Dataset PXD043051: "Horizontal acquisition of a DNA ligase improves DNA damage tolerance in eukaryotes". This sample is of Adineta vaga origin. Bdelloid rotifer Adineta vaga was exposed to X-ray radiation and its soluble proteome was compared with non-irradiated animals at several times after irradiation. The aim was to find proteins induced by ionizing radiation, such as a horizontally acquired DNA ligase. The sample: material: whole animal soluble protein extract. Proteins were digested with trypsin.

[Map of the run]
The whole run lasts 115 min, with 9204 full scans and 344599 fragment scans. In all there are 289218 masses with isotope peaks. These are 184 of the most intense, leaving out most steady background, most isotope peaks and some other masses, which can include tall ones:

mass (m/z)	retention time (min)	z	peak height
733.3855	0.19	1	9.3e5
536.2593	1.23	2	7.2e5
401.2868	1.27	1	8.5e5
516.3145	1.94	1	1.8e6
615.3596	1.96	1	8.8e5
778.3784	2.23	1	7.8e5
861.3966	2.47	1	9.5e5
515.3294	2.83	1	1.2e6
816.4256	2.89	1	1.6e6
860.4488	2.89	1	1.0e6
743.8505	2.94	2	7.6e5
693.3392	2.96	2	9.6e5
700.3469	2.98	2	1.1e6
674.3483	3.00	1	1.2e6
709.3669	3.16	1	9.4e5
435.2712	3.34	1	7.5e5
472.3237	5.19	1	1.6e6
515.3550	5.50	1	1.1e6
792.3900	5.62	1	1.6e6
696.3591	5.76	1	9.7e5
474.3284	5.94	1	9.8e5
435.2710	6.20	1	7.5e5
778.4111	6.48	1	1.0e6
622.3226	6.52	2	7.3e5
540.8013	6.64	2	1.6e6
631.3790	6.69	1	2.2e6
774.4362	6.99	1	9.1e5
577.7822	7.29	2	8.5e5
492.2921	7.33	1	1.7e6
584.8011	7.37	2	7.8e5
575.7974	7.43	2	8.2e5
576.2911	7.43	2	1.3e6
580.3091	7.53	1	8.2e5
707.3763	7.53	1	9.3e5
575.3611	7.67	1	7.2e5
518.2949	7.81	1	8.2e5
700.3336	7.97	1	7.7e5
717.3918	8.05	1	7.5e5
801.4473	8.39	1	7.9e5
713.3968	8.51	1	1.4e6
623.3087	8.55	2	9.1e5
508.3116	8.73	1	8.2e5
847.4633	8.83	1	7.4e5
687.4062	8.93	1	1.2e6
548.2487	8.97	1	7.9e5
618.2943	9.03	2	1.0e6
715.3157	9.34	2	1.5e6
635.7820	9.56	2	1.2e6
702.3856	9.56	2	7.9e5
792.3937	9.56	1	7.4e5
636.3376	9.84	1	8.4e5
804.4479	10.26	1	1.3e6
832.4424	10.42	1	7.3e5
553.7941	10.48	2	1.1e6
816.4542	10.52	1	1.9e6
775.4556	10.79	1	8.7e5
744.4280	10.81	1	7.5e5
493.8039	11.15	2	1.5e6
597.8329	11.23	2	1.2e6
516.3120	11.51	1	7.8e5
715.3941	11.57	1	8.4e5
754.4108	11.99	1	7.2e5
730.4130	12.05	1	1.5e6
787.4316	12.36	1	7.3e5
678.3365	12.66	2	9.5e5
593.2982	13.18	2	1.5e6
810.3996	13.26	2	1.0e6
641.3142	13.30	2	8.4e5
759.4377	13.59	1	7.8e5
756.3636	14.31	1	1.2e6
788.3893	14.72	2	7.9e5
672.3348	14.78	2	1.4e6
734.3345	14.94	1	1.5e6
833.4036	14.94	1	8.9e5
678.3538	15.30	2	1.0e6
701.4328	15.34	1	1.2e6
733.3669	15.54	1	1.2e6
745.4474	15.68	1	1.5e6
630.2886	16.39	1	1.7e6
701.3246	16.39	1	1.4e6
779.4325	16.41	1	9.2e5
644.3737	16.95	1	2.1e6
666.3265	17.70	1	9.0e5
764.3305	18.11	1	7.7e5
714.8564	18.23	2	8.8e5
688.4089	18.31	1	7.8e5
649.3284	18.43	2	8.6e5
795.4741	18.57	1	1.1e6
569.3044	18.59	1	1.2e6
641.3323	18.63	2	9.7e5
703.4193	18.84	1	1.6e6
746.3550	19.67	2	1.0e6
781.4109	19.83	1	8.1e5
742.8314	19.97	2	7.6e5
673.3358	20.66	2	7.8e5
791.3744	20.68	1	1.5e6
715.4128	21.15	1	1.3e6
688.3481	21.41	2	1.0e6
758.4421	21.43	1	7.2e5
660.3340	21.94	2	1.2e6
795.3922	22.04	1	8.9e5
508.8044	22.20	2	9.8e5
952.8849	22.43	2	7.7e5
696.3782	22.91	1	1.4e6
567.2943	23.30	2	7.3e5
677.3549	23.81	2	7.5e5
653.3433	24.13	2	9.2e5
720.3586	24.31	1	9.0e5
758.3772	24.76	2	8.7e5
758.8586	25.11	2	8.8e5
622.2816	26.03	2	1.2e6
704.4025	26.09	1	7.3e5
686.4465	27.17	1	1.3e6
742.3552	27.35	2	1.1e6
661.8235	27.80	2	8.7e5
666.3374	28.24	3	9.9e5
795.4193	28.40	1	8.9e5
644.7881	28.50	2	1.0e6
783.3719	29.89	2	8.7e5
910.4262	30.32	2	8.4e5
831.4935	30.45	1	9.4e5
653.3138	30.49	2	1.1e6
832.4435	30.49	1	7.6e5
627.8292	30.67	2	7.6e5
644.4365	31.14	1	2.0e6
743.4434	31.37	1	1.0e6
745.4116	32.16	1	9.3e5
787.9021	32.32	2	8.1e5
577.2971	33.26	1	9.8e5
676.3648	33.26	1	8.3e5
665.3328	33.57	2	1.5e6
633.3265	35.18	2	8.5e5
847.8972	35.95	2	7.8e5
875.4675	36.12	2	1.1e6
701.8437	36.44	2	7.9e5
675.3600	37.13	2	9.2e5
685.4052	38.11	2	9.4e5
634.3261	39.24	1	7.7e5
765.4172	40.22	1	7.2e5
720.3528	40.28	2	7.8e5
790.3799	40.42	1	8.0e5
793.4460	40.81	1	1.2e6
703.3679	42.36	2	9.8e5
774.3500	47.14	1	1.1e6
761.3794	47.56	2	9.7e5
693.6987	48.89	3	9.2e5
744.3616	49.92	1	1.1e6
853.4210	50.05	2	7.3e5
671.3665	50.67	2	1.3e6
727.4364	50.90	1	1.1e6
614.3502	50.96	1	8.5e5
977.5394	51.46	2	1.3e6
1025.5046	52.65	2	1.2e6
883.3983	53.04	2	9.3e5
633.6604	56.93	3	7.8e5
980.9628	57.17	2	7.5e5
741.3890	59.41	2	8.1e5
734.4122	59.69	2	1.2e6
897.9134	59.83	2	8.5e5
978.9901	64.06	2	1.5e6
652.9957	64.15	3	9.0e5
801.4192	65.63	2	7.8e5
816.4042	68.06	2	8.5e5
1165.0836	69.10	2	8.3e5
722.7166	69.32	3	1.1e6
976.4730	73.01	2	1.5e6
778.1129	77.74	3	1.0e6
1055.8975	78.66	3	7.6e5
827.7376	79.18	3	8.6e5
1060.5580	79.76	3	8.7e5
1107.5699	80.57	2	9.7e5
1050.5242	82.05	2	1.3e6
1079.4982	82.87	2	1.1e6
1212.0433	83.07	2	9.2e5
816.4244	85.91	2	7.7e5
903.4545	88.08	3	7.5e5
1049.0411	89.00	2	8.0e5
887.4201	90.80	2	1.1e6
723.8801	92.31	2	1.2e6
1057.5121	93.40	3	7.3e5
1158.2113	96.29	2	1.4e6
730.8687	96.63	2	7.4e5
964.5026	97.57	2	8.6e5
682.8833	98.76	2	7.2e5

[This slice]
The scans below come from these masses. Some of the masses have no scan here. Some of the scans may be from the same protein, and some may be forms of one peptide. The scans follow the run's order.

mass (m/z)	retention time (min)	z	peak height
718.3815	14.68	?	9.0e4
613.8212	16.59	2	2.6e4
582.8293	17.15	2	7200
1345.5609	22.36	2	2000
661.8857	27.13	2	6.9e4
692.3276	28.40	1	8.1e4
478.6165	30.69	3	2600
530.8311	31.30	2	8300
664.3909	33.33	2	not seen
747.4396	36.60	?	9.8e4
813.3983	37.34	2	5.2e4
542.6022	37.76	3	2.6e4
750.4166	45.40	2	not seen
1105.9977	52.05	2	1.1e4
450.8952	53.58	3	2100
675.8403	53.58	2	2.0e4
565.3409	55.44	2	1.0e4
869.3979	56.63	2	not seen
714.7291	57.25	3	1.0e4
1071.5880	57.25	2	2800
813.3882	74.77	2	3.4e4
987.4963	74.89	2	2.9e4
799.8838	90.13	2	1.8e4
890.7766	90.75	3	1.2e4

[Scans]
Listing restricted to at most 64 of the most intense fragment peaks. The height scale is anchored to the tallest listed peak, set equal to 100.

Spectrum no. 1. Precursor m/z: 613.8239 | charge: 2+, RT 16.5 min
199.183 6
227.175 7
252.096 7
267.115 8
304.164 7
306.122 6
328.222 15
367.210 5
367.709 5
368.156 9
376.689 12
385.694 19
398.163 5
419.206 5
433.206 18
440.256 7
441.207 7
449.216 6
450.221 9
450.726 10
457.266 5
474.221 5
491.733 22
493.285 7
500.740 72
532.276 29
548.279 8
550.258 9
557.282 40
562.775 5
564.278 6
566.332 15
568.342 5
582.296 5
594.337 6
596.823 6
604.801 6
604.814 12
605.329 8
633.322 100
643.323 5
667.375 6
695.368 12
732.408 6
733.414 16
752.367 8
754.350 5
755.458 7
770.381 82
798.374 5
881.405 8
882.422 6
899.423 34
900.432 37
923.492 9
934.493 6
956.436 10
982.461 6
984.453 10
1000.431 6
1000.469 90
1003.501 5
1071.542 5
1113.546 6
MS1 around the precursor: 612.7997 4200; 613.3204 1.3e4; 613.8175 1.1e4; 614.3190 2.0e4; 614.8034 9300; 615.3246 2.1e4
Fragment assignments: 304.164: y2, 433.206: y3, 532.276: y4, 633.322: y5, 770.381: y6, 385.694: y6²⁺, 899.423: y7, 450.221: y7²⁺, 1000.469: y8, 500.740: y8²⁺, 1113.546: y9, 557.282: y9²⁺, 227.175: b2, 328.222: b3, 457.266: b4, 695.368: b6, 923.492: b8, 752.367: y6-H2O, 376.689: y6-H2O²⁺, 881.405: y7-H2O, 441.207: y7-H2O²⁺, 982.461: y8-H2O, 491.733: y8-H2O²⁺, 548.279: y9-H2O²⁺, 199.183: a2, 667.375: a6, 604.814: precursor-H2O²⁺, 368.156: internal-TEH, 900.432: y7 isotope
Likeliest peptide: LITEHTVEER (99%)
Source protein: Uncharacterized protein (IZO911_LOCUS36792, A0A815HEP9, Adineta steineri)

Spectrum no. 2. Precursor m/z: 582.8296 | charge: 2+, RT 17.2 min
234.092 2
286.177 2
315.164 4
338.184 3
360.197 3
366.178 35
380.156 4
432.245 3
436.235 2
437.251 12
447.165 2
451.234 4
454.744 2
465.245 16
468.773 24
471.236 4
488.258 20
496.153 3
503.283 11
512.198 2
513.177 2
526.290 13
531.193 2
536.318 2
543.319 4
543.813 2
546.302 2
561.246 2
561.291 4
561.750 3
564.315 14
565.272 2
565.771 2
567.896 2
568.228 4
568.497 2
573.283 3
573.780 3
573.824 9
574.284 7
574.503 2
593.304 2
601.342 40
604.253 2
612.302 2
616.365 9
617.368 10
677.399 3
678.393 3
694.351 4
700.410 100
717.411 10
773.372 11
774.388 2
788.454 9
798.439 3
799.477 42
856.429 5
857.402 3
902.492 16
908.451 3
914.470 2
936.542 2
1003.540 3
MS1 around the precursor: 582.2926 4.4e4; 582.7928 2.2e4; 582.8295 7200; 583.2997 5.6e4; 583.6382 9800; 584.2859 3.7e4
Fragment assignments: 360.197: y3, 488.258: y4, 601.342: y5, 700.410: y6, 799.477: y7, 936.542: y8, 468.773: y8²⁺, 526.290: y9²⁺, 366.178: b3, 465.245: b4, 564.315: b5, 677.399: b6, 471.236: y4-NH3, 546.302: b5-H2O, 338.184: a3, 437.251: a4, 536.318: a5, 573.824: precursor-H2O²⁺
Likeliest peptide: LDHVVIQQGR (99%)
Source protein: Uncharacterized protein (IZO911_LOCUS36792, A0A815HEP9, Adineta steineri)

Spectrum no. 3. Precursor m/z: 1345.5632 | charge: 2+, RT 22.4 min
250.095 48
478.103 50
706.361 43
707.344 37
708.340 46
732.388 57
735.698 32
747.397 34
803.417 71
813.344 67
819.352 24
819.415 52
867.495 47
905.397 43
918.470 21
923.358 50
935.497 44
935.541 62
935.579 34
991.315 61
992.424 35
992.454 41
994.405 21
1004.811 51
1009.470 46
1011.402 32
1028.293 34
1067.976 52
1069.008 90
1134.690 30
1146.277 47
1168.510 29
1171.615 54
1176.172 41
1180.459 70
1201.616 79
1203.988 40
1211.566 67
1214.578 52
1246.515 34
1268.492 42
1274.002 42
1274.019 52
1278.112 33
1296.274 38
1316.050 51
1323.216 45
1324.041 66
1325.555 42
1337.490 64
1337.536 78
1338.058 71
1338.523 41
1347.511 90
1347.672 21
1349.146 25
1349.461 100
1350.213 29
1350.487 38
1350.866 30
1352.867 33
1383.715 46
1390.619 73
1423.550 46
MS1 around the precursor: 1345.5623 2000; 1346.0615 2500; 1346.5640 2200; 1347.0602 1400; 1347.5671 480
Fragment assignments: no assignments
Likeliest peptide: unknown

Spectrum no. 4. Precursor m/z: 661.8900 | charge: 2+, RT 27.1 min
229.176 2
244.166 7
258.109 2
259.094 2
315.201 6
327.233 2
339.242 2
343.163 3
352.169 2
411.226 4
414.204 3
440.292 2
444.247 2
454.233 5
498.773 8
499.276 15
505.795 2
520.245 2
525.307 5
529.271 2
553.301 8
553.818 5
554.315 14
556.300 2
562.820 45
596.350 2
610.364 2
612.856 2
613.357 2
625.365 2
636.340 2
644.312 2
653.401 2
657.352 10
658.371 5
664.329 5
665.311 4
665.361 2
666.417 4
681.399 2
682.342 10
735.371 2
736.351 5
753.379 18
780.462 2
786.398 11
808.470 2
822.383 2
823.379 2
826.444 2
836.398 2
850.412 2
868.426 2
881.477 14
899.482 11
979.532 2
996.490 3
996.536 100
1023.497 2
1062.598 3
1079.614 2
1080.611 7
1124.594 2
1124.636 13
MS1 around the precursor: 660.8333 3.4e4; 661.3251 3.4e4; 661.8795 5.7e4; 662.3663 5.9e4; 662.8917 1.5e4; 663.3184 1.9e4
Fragment assignments: 244.166: y2, 315.201: y3, 444.247: y4, 657.352: y6, 786.398: y7, 899.482: y8, 996.536: y9, 498.773: y9²⁺, 1124.636: y10, 562.820: y10²⁺, 327.233: b3, 666.417: b6, 780.462: b7, 1079.614: b10, 881.477: y8-H2O, 553.818: y10-H2O²⁺, 554.315: y10-NH3²⁺, 1062.598: b10-NH3, 343.163: internal-ENV, 454.233: internal-PLEN, 553.301: internal-PLENV, 682.342: internal-PLENVQ(+0.98)
Likeliest peptide: VVKPLENVQ(+0.98)APK (98%)
Source protein: Ig-like domain-containing protein (XAT740_LOCUS21904, A0A814U8L3, Adineta ricciae)

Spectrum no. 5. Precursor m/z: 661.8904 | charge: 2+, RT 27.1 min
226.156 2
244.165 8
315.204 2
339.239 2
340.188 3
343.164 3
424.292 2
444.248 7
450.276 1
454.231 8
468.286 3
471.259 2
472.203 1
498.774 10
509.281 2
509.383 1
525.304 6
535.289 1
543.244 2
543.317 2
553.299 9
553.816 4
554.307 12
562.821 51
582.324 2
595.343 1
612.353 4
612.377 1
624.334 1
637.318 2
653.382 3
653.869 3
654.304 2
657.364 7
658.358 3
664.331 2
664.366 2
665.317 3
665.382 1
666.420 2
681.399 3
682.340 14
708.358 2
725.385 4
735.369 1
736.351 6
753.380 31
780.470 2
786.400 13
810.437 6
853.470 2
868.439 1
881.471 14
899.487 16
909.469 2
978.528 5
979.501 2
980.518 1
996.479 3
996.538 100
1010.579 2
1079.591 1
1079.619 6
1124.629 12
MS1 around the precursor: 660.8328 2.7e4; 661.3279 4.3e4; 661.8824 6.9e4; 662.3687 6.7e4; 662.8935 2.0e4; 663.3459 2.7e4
The same precursor as scan 4 and at about the same time. Recurring here: scan 4's y4, y6, y7, y8, y9, y9²⁺, y10 and y10²⁺.
Fragment assignments: 244.165: y2, 315.204: y3, 444.248: y4, 543.317: y5, 657.364: y6, 786.400: y7, 899.487: y8, 996.538: y9, 498.774: y9²⁺, 1124.629: y10, 562.821: y10²⁺, 612.353: y11²⁺, 424.292: b4, 666.420: b6, 780.470: b7, 1079.619: b10, 226.156: y2-H2O, 881.471: y8-H2O, 978.528: y9-H2O, 979.501: y9-NH3, 553.816: y10-H2O²⁺, 554.307: y10-NH3²⁺, 653.382: precursor-NH3²⁺, 339.239: internal-KPL, 340.188: internal-PLE, 343.164: internal-ENV, 454.231: internal-PLEN, 468.286: internal-KPLE, 472.203: internal-ENVQ(+0.98), 553.299: internal-PLENV, 682.340: internal-PLENVQ(+0.98)
Likeliest peptide: VVKPLENVQ(+0.98)APK (99%)
Source protein: Ig-like domain-containing protein (XAT740_LOCUS21904, A0A814U8L3, Adineta ricciae)

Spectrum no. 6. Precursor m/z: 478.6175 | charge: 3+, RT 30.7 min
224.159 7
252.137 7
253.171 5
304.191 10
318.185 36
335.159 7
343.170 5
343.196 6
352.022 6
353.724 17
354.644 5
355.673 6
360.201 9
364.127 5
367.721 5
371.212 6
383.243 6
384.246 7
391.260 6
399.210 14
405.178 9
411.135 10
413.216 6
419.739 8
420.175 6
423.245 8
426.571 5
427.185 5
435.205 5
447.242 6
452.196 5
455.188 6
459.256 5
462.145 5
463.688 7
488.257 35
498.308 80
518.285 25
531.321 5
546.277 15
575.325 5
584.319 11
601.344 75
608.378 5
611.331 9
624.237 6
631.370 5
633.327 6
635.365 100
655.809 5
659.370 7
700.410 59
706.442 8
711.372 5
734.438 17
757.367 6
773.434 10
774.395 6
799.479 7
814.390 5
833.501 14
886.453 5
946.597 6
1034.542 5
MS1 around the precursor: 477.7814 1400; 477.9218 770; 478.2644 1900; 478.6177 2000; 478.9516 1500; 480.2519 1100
Compared with scan 2, the neutral mass is about 269.19 Da heavier. Shared peaks include that scan's y3, y4, y5, y6 and y7. Moved by the same mass: scan 2's b3 to 635.365 (b5 here), b4 to 734.438 (b6 here), b5 to 833.501 (b7 here), b6 to 946.597 (b8 here).
Fragment assignments: 360.201: y3, 488.257: y4, 601.344: y5, 700.410: y6, 799.479: y7, 498.308: b4, 635.365: b5, 318.185: b5²⁺, 734.438: b6, 367.721: b6²⁺, 833.501: b7, 946.597: b8, 343.170: y3-NH3, 584.319: y5-NH3, 1034.542: y9-NH3, 253.171: b2-NH3, 706.442: a6
Likeliest peptide: LRLDHVVIQQGR (99%)
Source protein: Uncharacterized protein (IZO911_LOCUS36792, A0A815HEP9, Adineta steineri)

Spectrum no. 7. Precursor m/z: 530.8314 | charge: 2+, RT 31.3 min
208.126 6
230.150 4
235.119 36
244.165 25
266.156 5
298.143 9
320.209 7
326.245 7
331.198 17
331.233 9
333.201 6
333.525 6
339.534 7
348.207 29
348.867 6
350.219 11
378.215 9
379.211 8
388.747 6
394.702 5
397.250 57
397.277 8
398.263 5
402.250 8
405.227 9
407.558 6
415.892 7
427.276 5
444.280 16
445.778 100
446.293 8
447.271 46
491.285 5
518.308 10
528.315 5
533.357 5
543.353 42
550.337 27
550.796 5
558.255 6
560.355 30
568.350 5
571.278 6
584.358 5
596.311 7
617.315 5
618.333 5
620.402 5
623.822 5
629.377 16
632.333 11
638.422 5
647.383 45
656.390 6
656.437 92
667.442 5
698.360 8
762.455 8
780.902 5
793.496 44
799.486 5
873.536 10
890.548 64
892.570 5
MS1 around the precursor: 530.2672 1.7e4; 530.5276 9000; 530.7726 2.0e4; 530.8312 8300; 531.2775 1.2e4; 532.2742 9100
Fragment assignments: 244.165: y2, 331.198: y3, 444.280: y4, 543.353: y5, 656.437: y6, 793.496: y7, 397.250: y7²⁺, 890.548: y8, 445.778: y8²⁺, 405.227: b4, 518.308: b5, 638.422: y6-H2O, 320.209: y6-NH3²⁺, 799.486: b8-H2O, 235.119: internal-PH, 326.245: internal-LVI, 348.207: internal-PHL, 350.219: internal-HLV, 447.271: internal-VPHL, 560.355: internal-PHLVI
Likeliest peptide: AVPHLVISPK (99%)
Source protein: Uncharacterized protein (IZO911_LOCUS36792, A0A815HEP9, Adineta steineri)

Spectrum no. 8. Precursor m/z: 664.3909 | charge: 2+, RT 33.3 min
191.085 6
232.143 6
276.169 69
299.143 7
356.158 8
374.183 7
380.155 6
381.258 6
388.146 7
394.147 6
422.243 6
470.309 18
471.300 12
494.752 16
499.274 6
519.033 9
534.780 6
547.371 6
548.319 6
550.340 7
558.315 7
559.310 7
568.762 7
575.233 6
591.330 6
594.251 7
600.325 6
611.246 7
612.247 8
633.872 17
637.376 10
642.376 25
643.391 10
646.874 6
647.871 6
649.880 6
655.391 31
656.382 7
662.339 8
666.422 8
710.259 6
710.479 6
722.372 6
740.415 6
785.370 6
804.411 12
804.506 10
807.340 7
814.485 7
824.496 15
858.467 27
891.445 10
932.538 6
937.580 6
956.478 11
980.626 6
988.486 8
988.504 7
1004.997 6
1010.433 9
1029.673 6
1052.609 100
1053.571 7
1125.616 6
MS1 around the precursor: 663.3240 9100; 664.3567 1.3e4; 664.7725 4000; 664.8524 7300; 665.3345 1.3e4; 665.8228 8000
Fragment assignments: 276.169: y2, 662.339: y6, 858.467: y8, 470.309: b4, 666.422: b6, 824.496: b8, 937.580: b9, 1052.609: b10, 499.274: y9-NH3²⁺, 548.319: y10-H2O²⁺, 550.340: b5-NH3, 655.391: precursor-H2O²⁺
Likeliest peptide: LTVRPVASIDTR (65%)
Source protein: Ig-like domain-containing protein (XAT740_LOCUS21904, A0A814U8L3, Adineta ricciae), if the peptide is right

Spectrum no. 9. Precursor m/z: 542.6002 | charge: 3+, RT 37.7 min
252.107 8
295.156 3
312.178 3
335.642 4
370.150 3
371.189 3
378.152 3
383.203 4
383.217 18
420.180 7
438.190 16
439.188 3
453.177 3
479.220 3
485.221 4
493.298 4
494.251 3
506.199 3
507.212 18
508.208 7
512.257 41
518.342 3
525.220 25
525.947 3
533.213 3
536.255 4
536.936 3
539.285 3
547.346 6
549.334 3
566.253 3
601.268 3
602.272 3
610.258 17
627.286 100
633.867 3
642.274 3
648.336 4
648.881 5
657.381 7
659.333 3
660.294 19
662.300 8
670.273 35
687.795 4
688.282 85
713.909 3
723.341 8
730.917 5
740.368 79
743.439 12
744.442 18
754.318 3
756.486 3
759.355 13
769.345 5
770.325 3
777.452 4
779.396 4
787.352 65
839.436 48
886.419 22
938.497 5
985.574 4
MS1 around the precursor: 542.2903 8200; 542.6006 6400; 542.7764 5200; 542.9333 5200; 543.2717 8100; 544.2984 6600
Fragment assignments: 312.178: y2, 383.217: y3, 512.257: y4, 627.286: y5, 740.368: y6, 839.436: y7, 938.497: y8, 252.107: b2, 438.190: b3, 525.220: b4, 688.282: b5, 787.352: b6, 886.419: b7, 494.251: y4-H2O, 610.258: y5-NH3, 723.341: y6-NH3, 420.180: b3-H2O, 507.212: b4-H2O, 670.273: b5-H2O, 335.642: b5-H2O²⁺, 769.345: b6-H2O, 770.325: b6-NH3, 759.355: a6
Likeliest peptide: HNWSYVVIDEAHR (99%)
Source protein: Uncharacterized protein (IZO911_LOCUS36792, A0A815HEP9, Adineta steineri)

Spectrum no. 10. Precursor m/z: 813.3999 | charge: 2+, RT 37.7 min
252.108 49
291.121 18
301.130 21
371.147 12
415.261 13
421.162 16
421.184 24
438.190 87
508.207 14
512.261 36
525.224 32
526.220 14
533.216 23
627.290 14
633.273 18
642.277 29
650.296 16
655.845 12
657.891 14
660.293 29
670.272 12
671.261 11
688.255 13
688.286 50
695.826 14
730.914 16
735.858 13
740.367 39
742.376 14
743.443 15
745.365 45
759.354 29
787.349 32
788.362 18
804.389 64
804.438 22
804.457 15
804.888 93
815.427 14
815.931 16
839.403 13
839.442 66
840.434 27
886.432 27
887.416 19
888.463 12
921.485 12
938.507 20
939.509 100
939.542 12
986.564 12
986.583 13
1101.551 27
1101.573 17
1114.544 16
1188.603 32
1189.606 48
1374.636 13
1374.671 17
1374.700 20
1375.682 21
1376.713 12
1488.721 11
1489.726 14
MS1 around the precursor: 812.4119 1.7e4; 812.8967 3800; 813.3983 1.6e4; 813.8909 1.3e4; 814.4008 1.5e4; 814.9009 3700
The same neutral mass as scan 9, at another charge and at about the same time. Shared peaks include that scan's b5, b6, b7, y4, y5, y6, y7 and y8.
Fragment assignments: 512.261: y4, 627.290: y5, 740.367: y6, 839.442: y7, 938.507: y8, 1101.573: y9, 1188.603: y10, 1374.671: y11, 1488.721: y12, 252.108: b2, 438.190: b3, 525.224: b4, 688.286: b5, 787.349: b6, 886.432: b7, 1114.544: b9, 921.485: y8-NH3, 735.858: y12-H2O²⁺, 421.162: b3-NH3, 670.272: b5-H2O, 671.261: b5-NH3, 660.293: a5, 759.354: a6, 804.389: precursor-H2O²⁺, 804.888: precursor-NH3²⁺, 301.130: internal-NW, 1375.682: y11 isotope, 1489.726: y12 isotope
Likeliest peptide: HNWSYVVIDEAHR (99%)
Source protein: Uncharacterized protein (IZO911_LOCUS36792, A0A815HEP9, Adineta steineri)

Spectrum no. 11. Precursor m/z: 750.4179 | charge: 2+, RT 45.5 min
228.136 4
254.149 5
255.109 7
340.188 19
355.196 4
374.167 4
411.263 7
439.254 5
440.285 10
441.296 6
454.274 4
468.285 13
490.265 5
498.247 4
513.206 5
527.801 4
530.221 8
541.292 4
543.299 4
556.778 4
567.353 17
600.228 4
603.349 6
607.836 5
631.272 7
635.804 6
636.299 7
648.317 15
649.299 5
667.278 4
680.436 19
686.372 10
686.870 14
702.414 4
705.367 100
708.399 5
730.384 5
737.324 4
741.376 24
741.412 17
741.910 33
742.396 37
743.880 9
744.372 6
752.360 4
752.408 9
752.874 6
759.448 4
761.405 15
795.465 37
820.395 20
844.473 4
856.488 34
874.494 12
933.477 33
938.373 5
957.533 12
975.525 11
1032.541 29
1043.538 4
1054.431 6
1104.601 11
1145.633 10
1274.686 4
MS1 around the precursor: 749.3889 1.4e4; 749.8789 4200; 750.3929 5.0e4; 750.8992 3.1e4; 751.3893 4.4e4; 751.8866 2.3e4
Fragment assignments: 705.367: y6, 820.395: y7, 933.477: y8, 1032.541: y9, 1145.633: y10, 1274.686: y11, 686.372: y12²⁺, 355.196: b3, 468.285: b4, 567.353: b5, 680.436: b6, 795.465: b7, 874.494: b8-H2O, 440.285: a4, 741.412: precursor-H2O²⁺, 741.910: precursor-NH3²⁺, 340.188: internal-PEI, 439.254: internal-PEIV, 686.870: y12²⁺ isotope
Likeliest peptide: KPEIVLDPAFQSR (99%)
Source protein: Uncharacterized protein (IZO911_LOCUS36792, A0A815HEP9, Adineta steineri)

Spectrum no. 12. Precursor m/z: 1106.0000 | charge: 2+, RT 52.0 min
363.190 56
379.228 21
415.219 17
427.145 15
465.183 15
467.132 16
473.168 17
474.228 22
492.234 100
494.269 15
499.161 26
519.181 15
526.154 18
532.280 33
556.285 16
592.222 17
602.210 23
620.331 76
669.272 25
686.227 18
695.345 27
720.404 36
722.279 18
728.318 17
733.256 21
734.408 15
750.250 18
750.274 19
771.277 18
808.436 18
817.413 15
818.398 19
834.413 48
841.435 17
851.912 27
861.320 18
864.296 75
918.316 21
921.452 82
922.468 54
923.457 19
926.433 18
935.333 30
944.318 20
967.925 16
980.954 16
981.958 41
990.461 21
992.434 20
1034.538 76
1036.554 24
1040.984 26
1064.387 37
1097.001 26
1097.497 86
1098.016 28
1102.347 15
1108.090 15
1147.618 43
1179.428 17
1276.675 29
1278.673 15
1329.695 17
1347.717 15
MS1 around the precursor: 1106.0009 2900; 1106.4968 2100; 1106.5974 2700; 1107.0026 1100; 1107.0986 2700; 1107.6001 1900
Fragment assignments: no assignments
Likeliest peptide: unknown

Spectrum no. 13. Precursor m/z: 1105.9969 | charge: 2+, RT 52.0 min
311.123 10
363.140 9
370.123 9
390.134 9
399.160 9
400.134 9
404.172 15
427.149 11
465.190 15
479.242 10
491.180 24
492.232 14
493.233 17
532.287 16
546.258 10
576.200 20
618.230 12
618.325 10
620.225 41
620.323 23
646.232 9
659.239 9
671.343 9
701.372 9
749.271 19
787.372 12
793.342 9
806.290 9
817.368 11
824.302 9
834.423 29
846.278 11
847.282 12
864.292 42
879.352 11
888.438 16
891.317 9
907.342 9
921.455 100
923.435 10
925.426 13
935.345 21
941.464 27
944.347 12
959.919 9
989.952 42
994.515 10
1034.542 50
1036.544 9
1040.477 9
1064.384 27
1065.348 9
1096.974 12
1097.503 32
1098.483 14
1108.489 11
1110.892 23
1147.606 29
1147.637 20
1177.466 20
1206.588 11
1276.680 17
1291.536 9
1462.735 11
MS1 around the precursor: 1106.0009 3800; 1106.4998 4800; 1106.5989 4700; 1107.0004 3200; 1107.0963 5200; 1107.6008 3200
Fragment assignments: no assignments
Likeliest peptide: no confident match

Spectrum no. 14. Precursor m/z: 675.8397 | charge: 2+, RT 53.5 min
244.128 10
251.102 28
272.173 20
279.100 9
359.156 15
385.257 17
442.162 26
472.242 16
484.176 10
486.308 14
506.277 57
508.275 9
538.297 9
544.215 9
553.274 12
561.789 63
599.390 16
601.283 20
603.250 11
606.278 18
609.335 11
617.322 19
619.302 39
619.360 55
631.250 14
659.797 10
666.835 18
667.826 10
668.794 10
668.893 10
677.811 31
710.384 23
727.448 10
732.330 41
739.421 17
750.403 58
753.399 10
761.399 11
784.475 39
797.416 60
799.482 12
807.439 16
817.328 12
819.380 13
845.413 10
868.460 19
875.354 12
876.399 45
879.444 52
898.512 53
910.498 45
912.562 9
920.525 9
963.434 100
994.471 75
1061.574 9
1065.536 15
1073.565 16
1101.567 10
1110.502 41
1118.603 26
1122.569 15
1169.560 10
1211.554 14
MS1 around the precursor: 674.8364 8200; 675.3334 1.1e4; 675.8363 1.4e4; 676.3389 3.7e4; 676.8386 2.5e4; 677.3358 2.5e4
Fragment assignments: 506.277: y4, 619.360: y5, 750.403: y6, 879.444: y7, 994.471: y8, 1122.569: y9, 561.789: y9²⁺, 619.302: y10²⁺, 472.242: b4, 601.283: b5, 732.330: b6, 845.413: b7, 553.274: y9-NH3²⁺, 666.835: precursor-H2O²⁺, 359.156: internal-DKD
Likeliest peptide: LDKDEMLSMIR (99%)
Source protein: Uncharacterized protein (IZO911_LOCUS36792, A0A815HEP9, Adineta steineri)
Likely interfering peptide: DYYLSTAYTVR, charge 2, m/z 676.33; its peaks: 279.100: b2, 442.162: b3, 538.297: y4, 609.335: y5, 710.384: y6, 797.416: y7, 910.498: y8, 1073.565: y9

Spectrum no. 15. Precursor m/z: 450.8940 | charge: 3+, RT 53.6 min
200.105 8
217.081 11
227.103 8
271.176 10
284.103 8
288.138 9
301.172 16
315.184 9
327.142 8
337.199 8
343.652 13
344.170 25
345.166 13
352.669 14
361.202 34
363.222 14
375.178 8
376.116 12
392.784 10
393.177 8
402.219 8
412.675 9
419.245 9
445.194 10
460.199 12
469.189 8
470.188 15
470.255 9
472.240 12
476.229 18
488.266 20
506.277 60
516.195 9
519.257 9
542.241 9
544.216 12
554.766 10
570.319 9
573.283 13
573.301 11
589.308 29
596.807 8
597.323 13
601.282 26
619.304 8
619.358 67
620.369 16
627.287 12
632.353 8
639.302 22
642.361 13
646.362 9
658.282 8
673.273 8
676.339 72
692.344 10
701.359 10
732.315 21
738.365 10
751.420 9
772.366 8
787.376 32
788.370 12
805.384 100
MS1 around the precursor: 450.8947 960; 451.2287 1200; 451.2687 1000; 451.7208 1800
The same neutral mass as scan 14, in a different charge state and at about the same time. Recurring here: scan 14's b4, b5, b6, y4, y5 and y10²⁺.
Fragment assignments: 419.245: y3, 506.277: y4, 619.358: y5, 619.304: y10²⁺, 472.240: b4, 601.282: b5, 732.315: b6, 271.176: y2-NH3, 402.219: y3-NH3, 488.266: y4-H2O, 376.116: internal-DEM
Likeliest peptide: LDKDEMLSMIR (90%)
Source protein: Uncharacterized protein (IZO911_LOCUS36792, A0A815HEP9, Adineta steineri)

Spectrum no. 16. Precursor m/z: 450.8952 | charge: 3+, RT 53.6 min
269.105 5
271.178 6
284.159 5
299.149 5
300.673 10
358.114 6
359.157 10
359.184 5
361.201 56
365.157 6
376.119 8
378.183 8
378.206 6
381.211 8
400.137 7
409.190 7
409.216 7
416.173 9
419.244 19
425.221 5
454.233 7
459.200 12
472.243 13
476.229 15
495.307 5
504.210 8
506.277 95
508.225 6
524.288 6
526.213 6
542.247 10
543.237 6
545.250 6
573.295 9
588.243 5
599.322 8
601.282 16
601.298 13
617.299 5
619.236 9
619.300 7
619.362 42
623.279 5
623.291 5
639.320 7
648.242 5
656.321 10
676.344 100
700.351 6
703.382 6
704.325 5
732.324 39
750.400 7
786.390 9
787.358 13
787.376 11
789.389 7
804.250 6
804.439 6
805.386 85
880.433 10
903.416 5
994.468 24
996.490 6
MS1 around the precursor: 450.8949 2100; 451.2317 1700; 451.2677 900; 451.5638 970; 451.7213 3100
Same neutral mass as scan 14, in a different charge state and at about the same time. The peaks in common include that scan's b4, b5, b6, y4, y5, y6, y8 and y10²⁺.
Fragment assignments: 419.244: y3, 506.277: y4, 619.362: y5, 750.400: y6, 994.468: y8, 619.300: y10²⁺, 472.243: b4, 601.282: b5, 732.324: b6, 271.178: y2-NH3, 454.233: b4-H2O, 704.325: a6, 359.157: internal-DKD, 376.119: internal-DEM, 504.210: internal-KDEM
Likeliest peptide: LDKDEMLSMIR (99%)
Source protein: Uncharacterized protein (IZO911_LOCUS36792, A0A815HEP9, Adineta steineri)

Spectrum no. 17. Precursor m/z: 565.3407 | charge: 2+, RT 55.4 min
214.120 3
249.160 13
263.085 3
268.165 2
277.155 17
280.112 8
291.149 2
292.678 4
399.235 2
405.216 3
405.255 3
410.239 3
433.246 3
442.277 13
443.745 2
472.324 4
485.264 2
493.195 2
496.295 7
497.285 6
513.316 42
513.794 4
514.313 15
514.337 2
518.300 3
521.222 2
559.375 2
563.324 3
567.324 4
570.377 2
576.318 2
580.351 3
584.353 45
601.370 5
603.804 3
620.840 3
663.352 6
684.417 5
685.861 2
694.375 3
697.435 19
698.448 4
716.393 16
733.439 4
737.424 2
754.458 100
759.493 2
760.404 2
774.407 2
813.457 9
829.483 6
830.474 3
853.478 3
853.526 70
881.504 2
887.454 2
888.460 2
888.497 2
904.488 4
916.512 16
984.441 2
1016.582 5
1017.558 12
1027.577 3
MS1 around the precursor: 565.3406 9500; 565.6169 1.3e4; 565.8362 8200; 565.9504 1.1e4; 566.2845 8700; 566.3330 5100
Fragment assignments: 513.316: y4, 584.353: y5, 292.678: y5²⁺, 697.435: y6, 754.458: y7, 853.526: y8, 1016.582: y9, 277.155: b2, 433.246: b4, 399.235: y3-NH3, 567.324: y5-NH3, 737.424: y7-NH3, 249.160: a2, 410.239: internal-APLQ
Likeliest peptide: LYVGLAPLQR (99%)
Source protein: Uncharacterized protein (IZO911_LOCUS36792, A0A815HEP9, Adineta steineri)

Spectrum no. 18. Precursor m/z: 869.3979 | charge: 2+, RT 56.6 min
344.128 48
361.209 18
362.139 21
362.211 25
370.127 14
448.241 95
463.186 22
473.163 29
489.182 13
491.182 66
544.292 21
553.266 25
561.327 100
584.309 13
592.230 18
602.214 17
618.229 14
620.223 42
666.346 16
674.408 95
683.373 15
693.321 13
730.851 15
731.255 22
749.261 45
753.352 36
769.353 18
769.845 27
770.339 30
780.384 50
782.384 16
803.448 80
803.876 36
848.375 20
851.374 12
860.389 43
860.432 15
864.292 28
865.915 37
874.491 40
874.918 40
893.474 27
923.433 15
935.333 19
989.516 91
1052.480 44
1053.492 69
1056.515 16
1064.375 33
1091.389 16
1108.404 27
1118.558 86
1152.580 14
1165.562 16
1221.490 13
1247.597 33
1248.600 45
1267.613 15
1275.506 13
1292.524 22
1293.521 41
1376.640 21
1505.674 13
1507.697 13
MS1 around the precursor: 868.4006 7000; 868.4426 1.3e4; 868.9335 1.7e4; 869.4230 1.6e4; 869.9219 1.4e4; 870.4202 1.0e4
Fragment assignments: no assignments
Likeliest peptide: no reliable match

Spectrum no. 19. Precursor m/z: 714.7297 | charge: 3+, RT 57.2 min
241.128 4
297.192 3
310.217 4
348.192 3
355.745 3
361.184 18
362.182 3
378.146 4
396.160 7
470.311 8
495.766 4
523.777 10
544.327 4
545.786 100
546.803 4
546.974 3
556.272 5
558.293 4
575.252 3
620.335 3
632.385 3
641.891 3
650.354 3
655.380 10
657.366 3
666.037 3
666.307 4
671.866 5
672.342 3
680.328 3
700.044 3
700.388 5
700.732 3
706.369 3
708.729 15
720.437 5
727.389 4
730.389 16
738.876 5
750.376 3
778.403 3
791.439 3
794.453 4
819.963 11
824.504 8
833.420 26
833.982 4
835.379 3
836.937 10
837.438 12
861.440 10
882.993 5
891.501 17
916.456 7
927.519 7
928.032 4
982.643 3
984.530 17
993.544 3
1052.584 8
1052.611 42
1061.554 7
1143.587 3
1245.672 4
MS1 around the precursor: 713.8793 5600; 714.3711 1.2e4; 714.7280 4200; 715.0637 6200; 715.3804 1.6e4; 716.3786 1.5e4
Fragment assignments: 361.184: y3, 833.420: y7, 545.786: y9²⁺, 738.876: y13²⁺, 836.937: y15²⁺, 470.311: b4, 824.504: b8, 1052.611: b10, 655.380: b12²⁺, 833.982: b15²⁺, 891.501: b16²⁺, 984.530: b18²⁺, 720.437: b7-NH3, 882.993: b16-NH3²⁺, 708.729: precursor-H2O³⁺, 837.438: y15²⁺ isotope
Likeliest peptide: LTVRPVASIDTRPFIDADR (90%)
Source protein: Ig-like domain-containing protein (XAT740_LOCUS21904, A0A814U8L3, Adineta ricciae)

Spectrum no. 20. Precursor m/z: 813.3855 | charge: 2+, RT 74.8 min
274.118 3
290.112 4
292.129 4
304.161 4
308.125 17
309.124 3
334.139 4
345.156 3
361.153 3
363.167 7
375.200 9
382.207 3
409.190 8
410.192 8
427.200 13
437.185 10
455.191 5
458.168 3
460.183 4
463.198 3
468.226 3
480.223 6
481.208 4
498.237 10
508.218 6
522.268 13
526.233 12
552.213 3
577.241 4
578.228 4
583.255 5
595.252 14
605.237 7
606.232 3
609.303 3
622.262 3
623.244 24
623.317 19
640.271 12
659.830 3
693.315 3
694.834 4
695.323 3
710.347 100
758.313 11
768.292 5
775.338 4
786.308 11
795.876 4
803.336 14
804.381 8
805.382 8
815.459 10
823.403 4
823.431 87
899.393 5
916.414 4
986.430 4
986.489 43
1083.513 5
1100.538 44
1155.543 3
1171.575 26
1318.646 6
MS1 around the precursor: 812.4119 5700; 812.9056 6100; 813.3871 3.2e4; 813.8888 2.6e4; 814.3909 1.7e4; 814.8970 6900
Fragment assignments: 304.161: y2, 375.200: y3, 522.268: y4, 623.317: y5, 710.347: y6, 823.431: y7, 986.489: y8, 1100.538: y9, 1171.575: y10, 1318.646: y11, 659.830: y11²⁺, 308.125: b3, 455.191: b4, 526.233: b5, 640.271: b6, 803.336: b7, 916.414: b8, 693.315: y6-NH3, 1083.513: y9-NH3, 694.834: y12-NH3²⁺, 290.112: b3-H2O, 437.185: b4-H2O, 508.218: b5-H2O, 622.262: b6-H2O, 623.244: b6-NH3, 786.308: b7-NH3, 899.393: b8-NH3, 986.430: b9-NH3, 427.200: a4, 498.237: a5, 775.338: a7, 804.381: precursor-H2O²⁺, 274.118: internal-GSF-H2O, 292.129: internal-GSF, 363.167: internal-GSFA
Likeliest peptide: YGSFANYLSTFAER (99%)
Source protein: Knr4/Smi1-like domain-containing protein (EDS130_LOCUS15432, A0A815GHP5, Adineta ricciae)

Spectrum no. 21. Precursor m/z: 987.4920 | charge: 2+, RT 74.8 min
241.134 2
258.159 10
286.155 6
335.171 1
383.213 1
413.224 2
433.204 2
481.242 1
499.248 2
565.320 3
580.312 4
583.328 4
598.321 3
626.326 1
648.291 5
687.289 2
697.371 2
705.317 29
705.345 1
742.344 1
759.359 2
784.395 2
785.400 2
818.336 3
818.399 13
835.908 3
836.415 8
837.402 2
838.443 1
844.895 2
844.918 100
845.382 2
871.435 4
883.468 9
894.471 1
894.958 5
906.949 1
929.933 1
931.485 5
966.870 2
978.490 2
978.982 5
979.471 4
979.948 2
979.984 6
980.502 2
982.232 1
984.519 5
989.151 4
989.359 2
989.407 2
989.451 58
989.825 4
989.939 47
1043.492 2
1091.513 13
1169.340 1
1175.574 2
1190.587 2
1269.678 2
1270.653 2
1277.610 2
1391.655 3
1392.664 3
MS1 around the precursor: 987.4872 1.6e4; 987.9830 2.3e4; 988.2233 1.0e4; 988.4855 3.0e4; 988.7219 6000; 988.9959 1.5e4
Fragment assignments: 648.291: y5, 705.317: y6, 818.399: y7, 931.485: y8, 1091.513: y9, 1190.587: y10, 1277.610: y11, 1391.655: y12, 844.918: y15²⁺, 286.155: b2, 383.213: b3, 583.328: b5, 697.371: b6, 784.395: b7, 883.468: b8, 1043.492: b9, 1269.678: b11, 835.908: y15-H2O²⁺, 836.415: y15-NH3²⁺, 565.320: b5-H2O, 258.159: a2, 978.490: precursor-H2O²⁺, 978.982: precursor-NH3²⁺, 499.248: internal-PSLNS, 598.321: internal-PSLNSV, 1392.664: y12 isotope
Likeliest peptide: WVPSLNSVC(+57.02)LIGSAE(+57.02)ER (30%); alternatively WVPSLNSVC(+57.02)LIGSAEE(+57.02)R (25%)
The peaks do not settle the modification site.
Source protein: Uncharacterized protein (IZO911_LOCUS36792, A0A815HEP9, Adineta steineri), if the peptide is right

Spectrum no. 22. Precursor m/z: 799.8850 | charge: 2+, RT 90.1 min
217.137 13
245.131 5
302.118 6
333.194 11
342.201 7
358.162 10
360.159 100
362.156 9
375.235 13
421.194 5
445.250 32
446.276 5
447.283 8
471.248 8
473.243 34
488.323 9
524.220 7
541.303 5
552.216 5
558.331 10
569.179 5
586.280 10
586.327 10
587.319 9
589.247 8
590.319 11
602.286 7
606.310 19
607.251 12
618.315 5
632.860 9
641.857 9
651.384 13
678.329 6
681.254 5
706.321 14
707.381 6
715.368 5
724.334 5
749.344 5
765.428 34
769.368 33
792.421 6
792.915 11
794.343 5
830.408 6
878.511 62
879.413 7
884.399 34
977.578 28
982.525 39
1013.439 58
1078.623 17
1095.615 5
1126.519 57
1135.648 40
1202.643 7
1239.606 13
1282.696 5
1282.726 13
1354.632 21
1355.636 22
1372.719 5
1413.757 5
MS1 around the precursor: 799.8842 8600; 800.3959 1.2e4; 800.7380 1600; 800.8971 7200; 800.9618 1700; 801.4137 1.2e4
Fragment assignments: 333.194: y2, 446.276: y3, 606.310: y4, 769.368: y5, 884.399: y6, 1013.439: y7, 1126.519: y8, 1239.606: y9, 1354.632: y10, 245.131: b2, 360.159: b3, 473.243: b4, 586.327: b5, 715.368: b6, 217.137: a2, 445.250: a4, 558.331: a5, 342.201: internal-LDI, 471.248: internal-DILE, 552.216: internal-DYC(+57.02)I, 1355.636: y10 isotope
Likeliest peptide: MLDILEDYC(+57.02)IWK (99%)
Source protein: Uncharacterized protein (IZO911_LOCUS36792, A0A815HEP9, Adineta steineri)
Likely interfering peptide: VEEFLPIVSEFYK, charge 2, m/z 800.42; its peaks: 358.162: b3, 618.315: b5, 982.525: y8, 1095.615: y9

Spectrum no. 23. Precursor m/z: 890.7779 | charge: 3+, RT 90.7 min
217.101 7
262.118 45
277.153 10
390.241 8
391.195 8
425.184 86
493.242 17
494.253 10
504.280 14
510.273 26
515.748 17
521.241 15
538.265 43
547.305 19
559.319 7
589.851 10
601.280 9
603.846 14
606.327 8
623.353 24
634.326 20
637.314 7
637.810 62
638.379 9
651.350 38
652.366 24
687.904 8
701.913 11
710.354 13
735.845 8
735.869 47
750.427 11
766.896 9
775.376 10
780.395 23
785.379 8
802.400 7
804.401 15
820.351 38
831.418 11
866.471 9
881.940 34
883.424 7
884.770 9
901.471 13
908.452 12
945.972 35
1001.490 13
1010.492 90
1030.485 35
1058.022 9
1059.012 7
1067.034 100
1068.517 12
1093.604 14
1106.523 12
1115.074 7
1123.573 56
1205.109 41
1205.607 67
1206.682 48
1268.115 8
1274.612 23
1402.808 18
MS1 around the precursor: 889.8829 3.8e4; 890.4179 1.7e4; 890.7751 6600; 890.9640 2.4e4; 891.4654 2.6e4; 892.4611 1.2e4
Fragment assignments: 559.319: y5, 802.400: y7, 901.471: y8, 710.354: y12²⁺, 766.896: y13²⁺, 831.418: y14²⁺, 881.940: y15²⁺, 945.972: y16²⁺, 1010.492: y17²⁺, 1067.034: y18²⁺, 1123.573: y19²⁺, 1205.109: y20²⁺, 262.118: b2, 425.184: b3, 538.265: b4, 651.350: b5, 780.395: b6, 908.452: b7, 785.379: y7-NH3, 1001.490: y17-H2O²⁺, 1058.022: y18-H2O²⁺, 521.241: b4-NH3, 634.326: b5-NH3, 510.273: a4, 623.353: a5, 884.770: precursor-H2O³⁺, 277.153: internal-YL, 390.241: internal-YLL, 391.195: internal-NYL, 504.280: internal-NYLL, 1205.607: y20²⁺ isotope
Likeliest peptide: FNYLLEQTEIFSHFVQDGQLNK (98%)
Source protein: Uncharacterized protein (IZO911_LOCUS36792, A0A815HEP9, Adineta steineri)

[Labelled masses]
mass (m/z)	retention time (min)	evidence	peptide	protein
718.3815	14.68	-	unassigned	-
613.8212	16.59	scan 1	LITEHTVEER	Uncharacterized protein (A0A815HEP9)
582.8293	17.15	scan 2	LDHVVIQQGR	Uncharacterized protein (A0A815HEP9)
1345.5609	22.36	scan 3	unassigned	-
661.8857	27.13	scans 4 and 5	VVKPLENVQ(+0.98)APK	Ig-like domain-containing protein (A0A814U8L3)
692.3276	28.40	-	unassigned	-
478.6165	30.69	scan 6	LRLDHVVIQQGR	Uncharacterized protein (A0A815HEP9)
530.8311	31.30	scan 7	AVPHLVISPK	Uncharacterized protein (A0A815HEP9)
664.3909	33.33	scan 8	LTVRPVASIDTR (uncertain)	Ig-like domain-containing protein (A0A814U8L3), if the peptide is right
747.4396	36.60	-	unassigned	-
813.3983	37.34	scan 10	HNWSYVVIDEAHR	Uncharacterized protein (A0A815HEP9)
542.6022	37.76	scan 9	HNWSYVVIDEAHR	Uncharacterized protein (A0A815HEP9)
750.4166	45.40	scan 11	KPEIVLDPAFQSR	Uncharacterized protein (A0A815HEP9)
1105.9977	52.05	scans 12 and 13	unassigned	-
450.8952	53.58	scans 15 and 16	LDKDEMLSMIR	Uncharacterized protein (A0A815HEP9)
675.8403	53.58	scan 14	LDKDEMLSMIR	Uncharacterized protein (A0A815HEP9)
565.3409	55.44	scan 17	LYVGLAPLQR	Uncharacterized protein (A0A815HEP9)
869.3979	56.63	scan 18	unassigned	-
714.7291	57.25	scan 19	LTVRPVASIDTRPFIDADR	Ig-like domain-containing protein (A0A814U8L3)
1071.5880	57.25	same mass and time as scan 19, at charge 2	LTVRPVASIDTRPFIDADR	Ig-like domain-containing protein (A0A814U8L3)
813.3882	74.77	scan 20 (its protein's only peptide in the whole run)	YGSFANYLSTFAER	Knr4/Smi1-like domain-containing protein (A0A815GHP5) (rests on one peptide)
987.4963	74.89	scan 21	WVPSLNSVC(+57.02)LIGSAE(+57.02)ER (only a guess)	Uncharacterized protein (A0A815HEP9), if the peptide is right
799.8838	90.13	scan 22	MLDILEDYC(+57.02)IWK	Uncharacterized protein (A0A815HEP9)
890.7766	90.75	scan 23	FNYLLEQTEIFSHFVQDGQLNK	Uncharacterized protein (A0A815HEP9)

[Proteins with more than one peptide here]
- Scans 1, 2, 6, 7, 9, 10, 11, 14, 15, 16, 17, 22 and 23: 10 peptides of Uncharacterized protein (IZO911_LOCUS36792, A0A815HEP9, Adineta steineri). These scans cover residues 78-90, 99-120, 240-249, 311-323, 424-433, 524-535, 620-629, 638-649 and 657-667 of its 1109 residues. Scan 21 may belong here too.
- Scans 4, 5 and 19: 2 peptides of Ig-like domain-containing protein (XAT740_LOCUS21904, A0A814U8L3, Adineta ricciae). These scans cover residues 4962-4973 and 6291-6309 of its 6498 residues. Scan 8 may belong here too.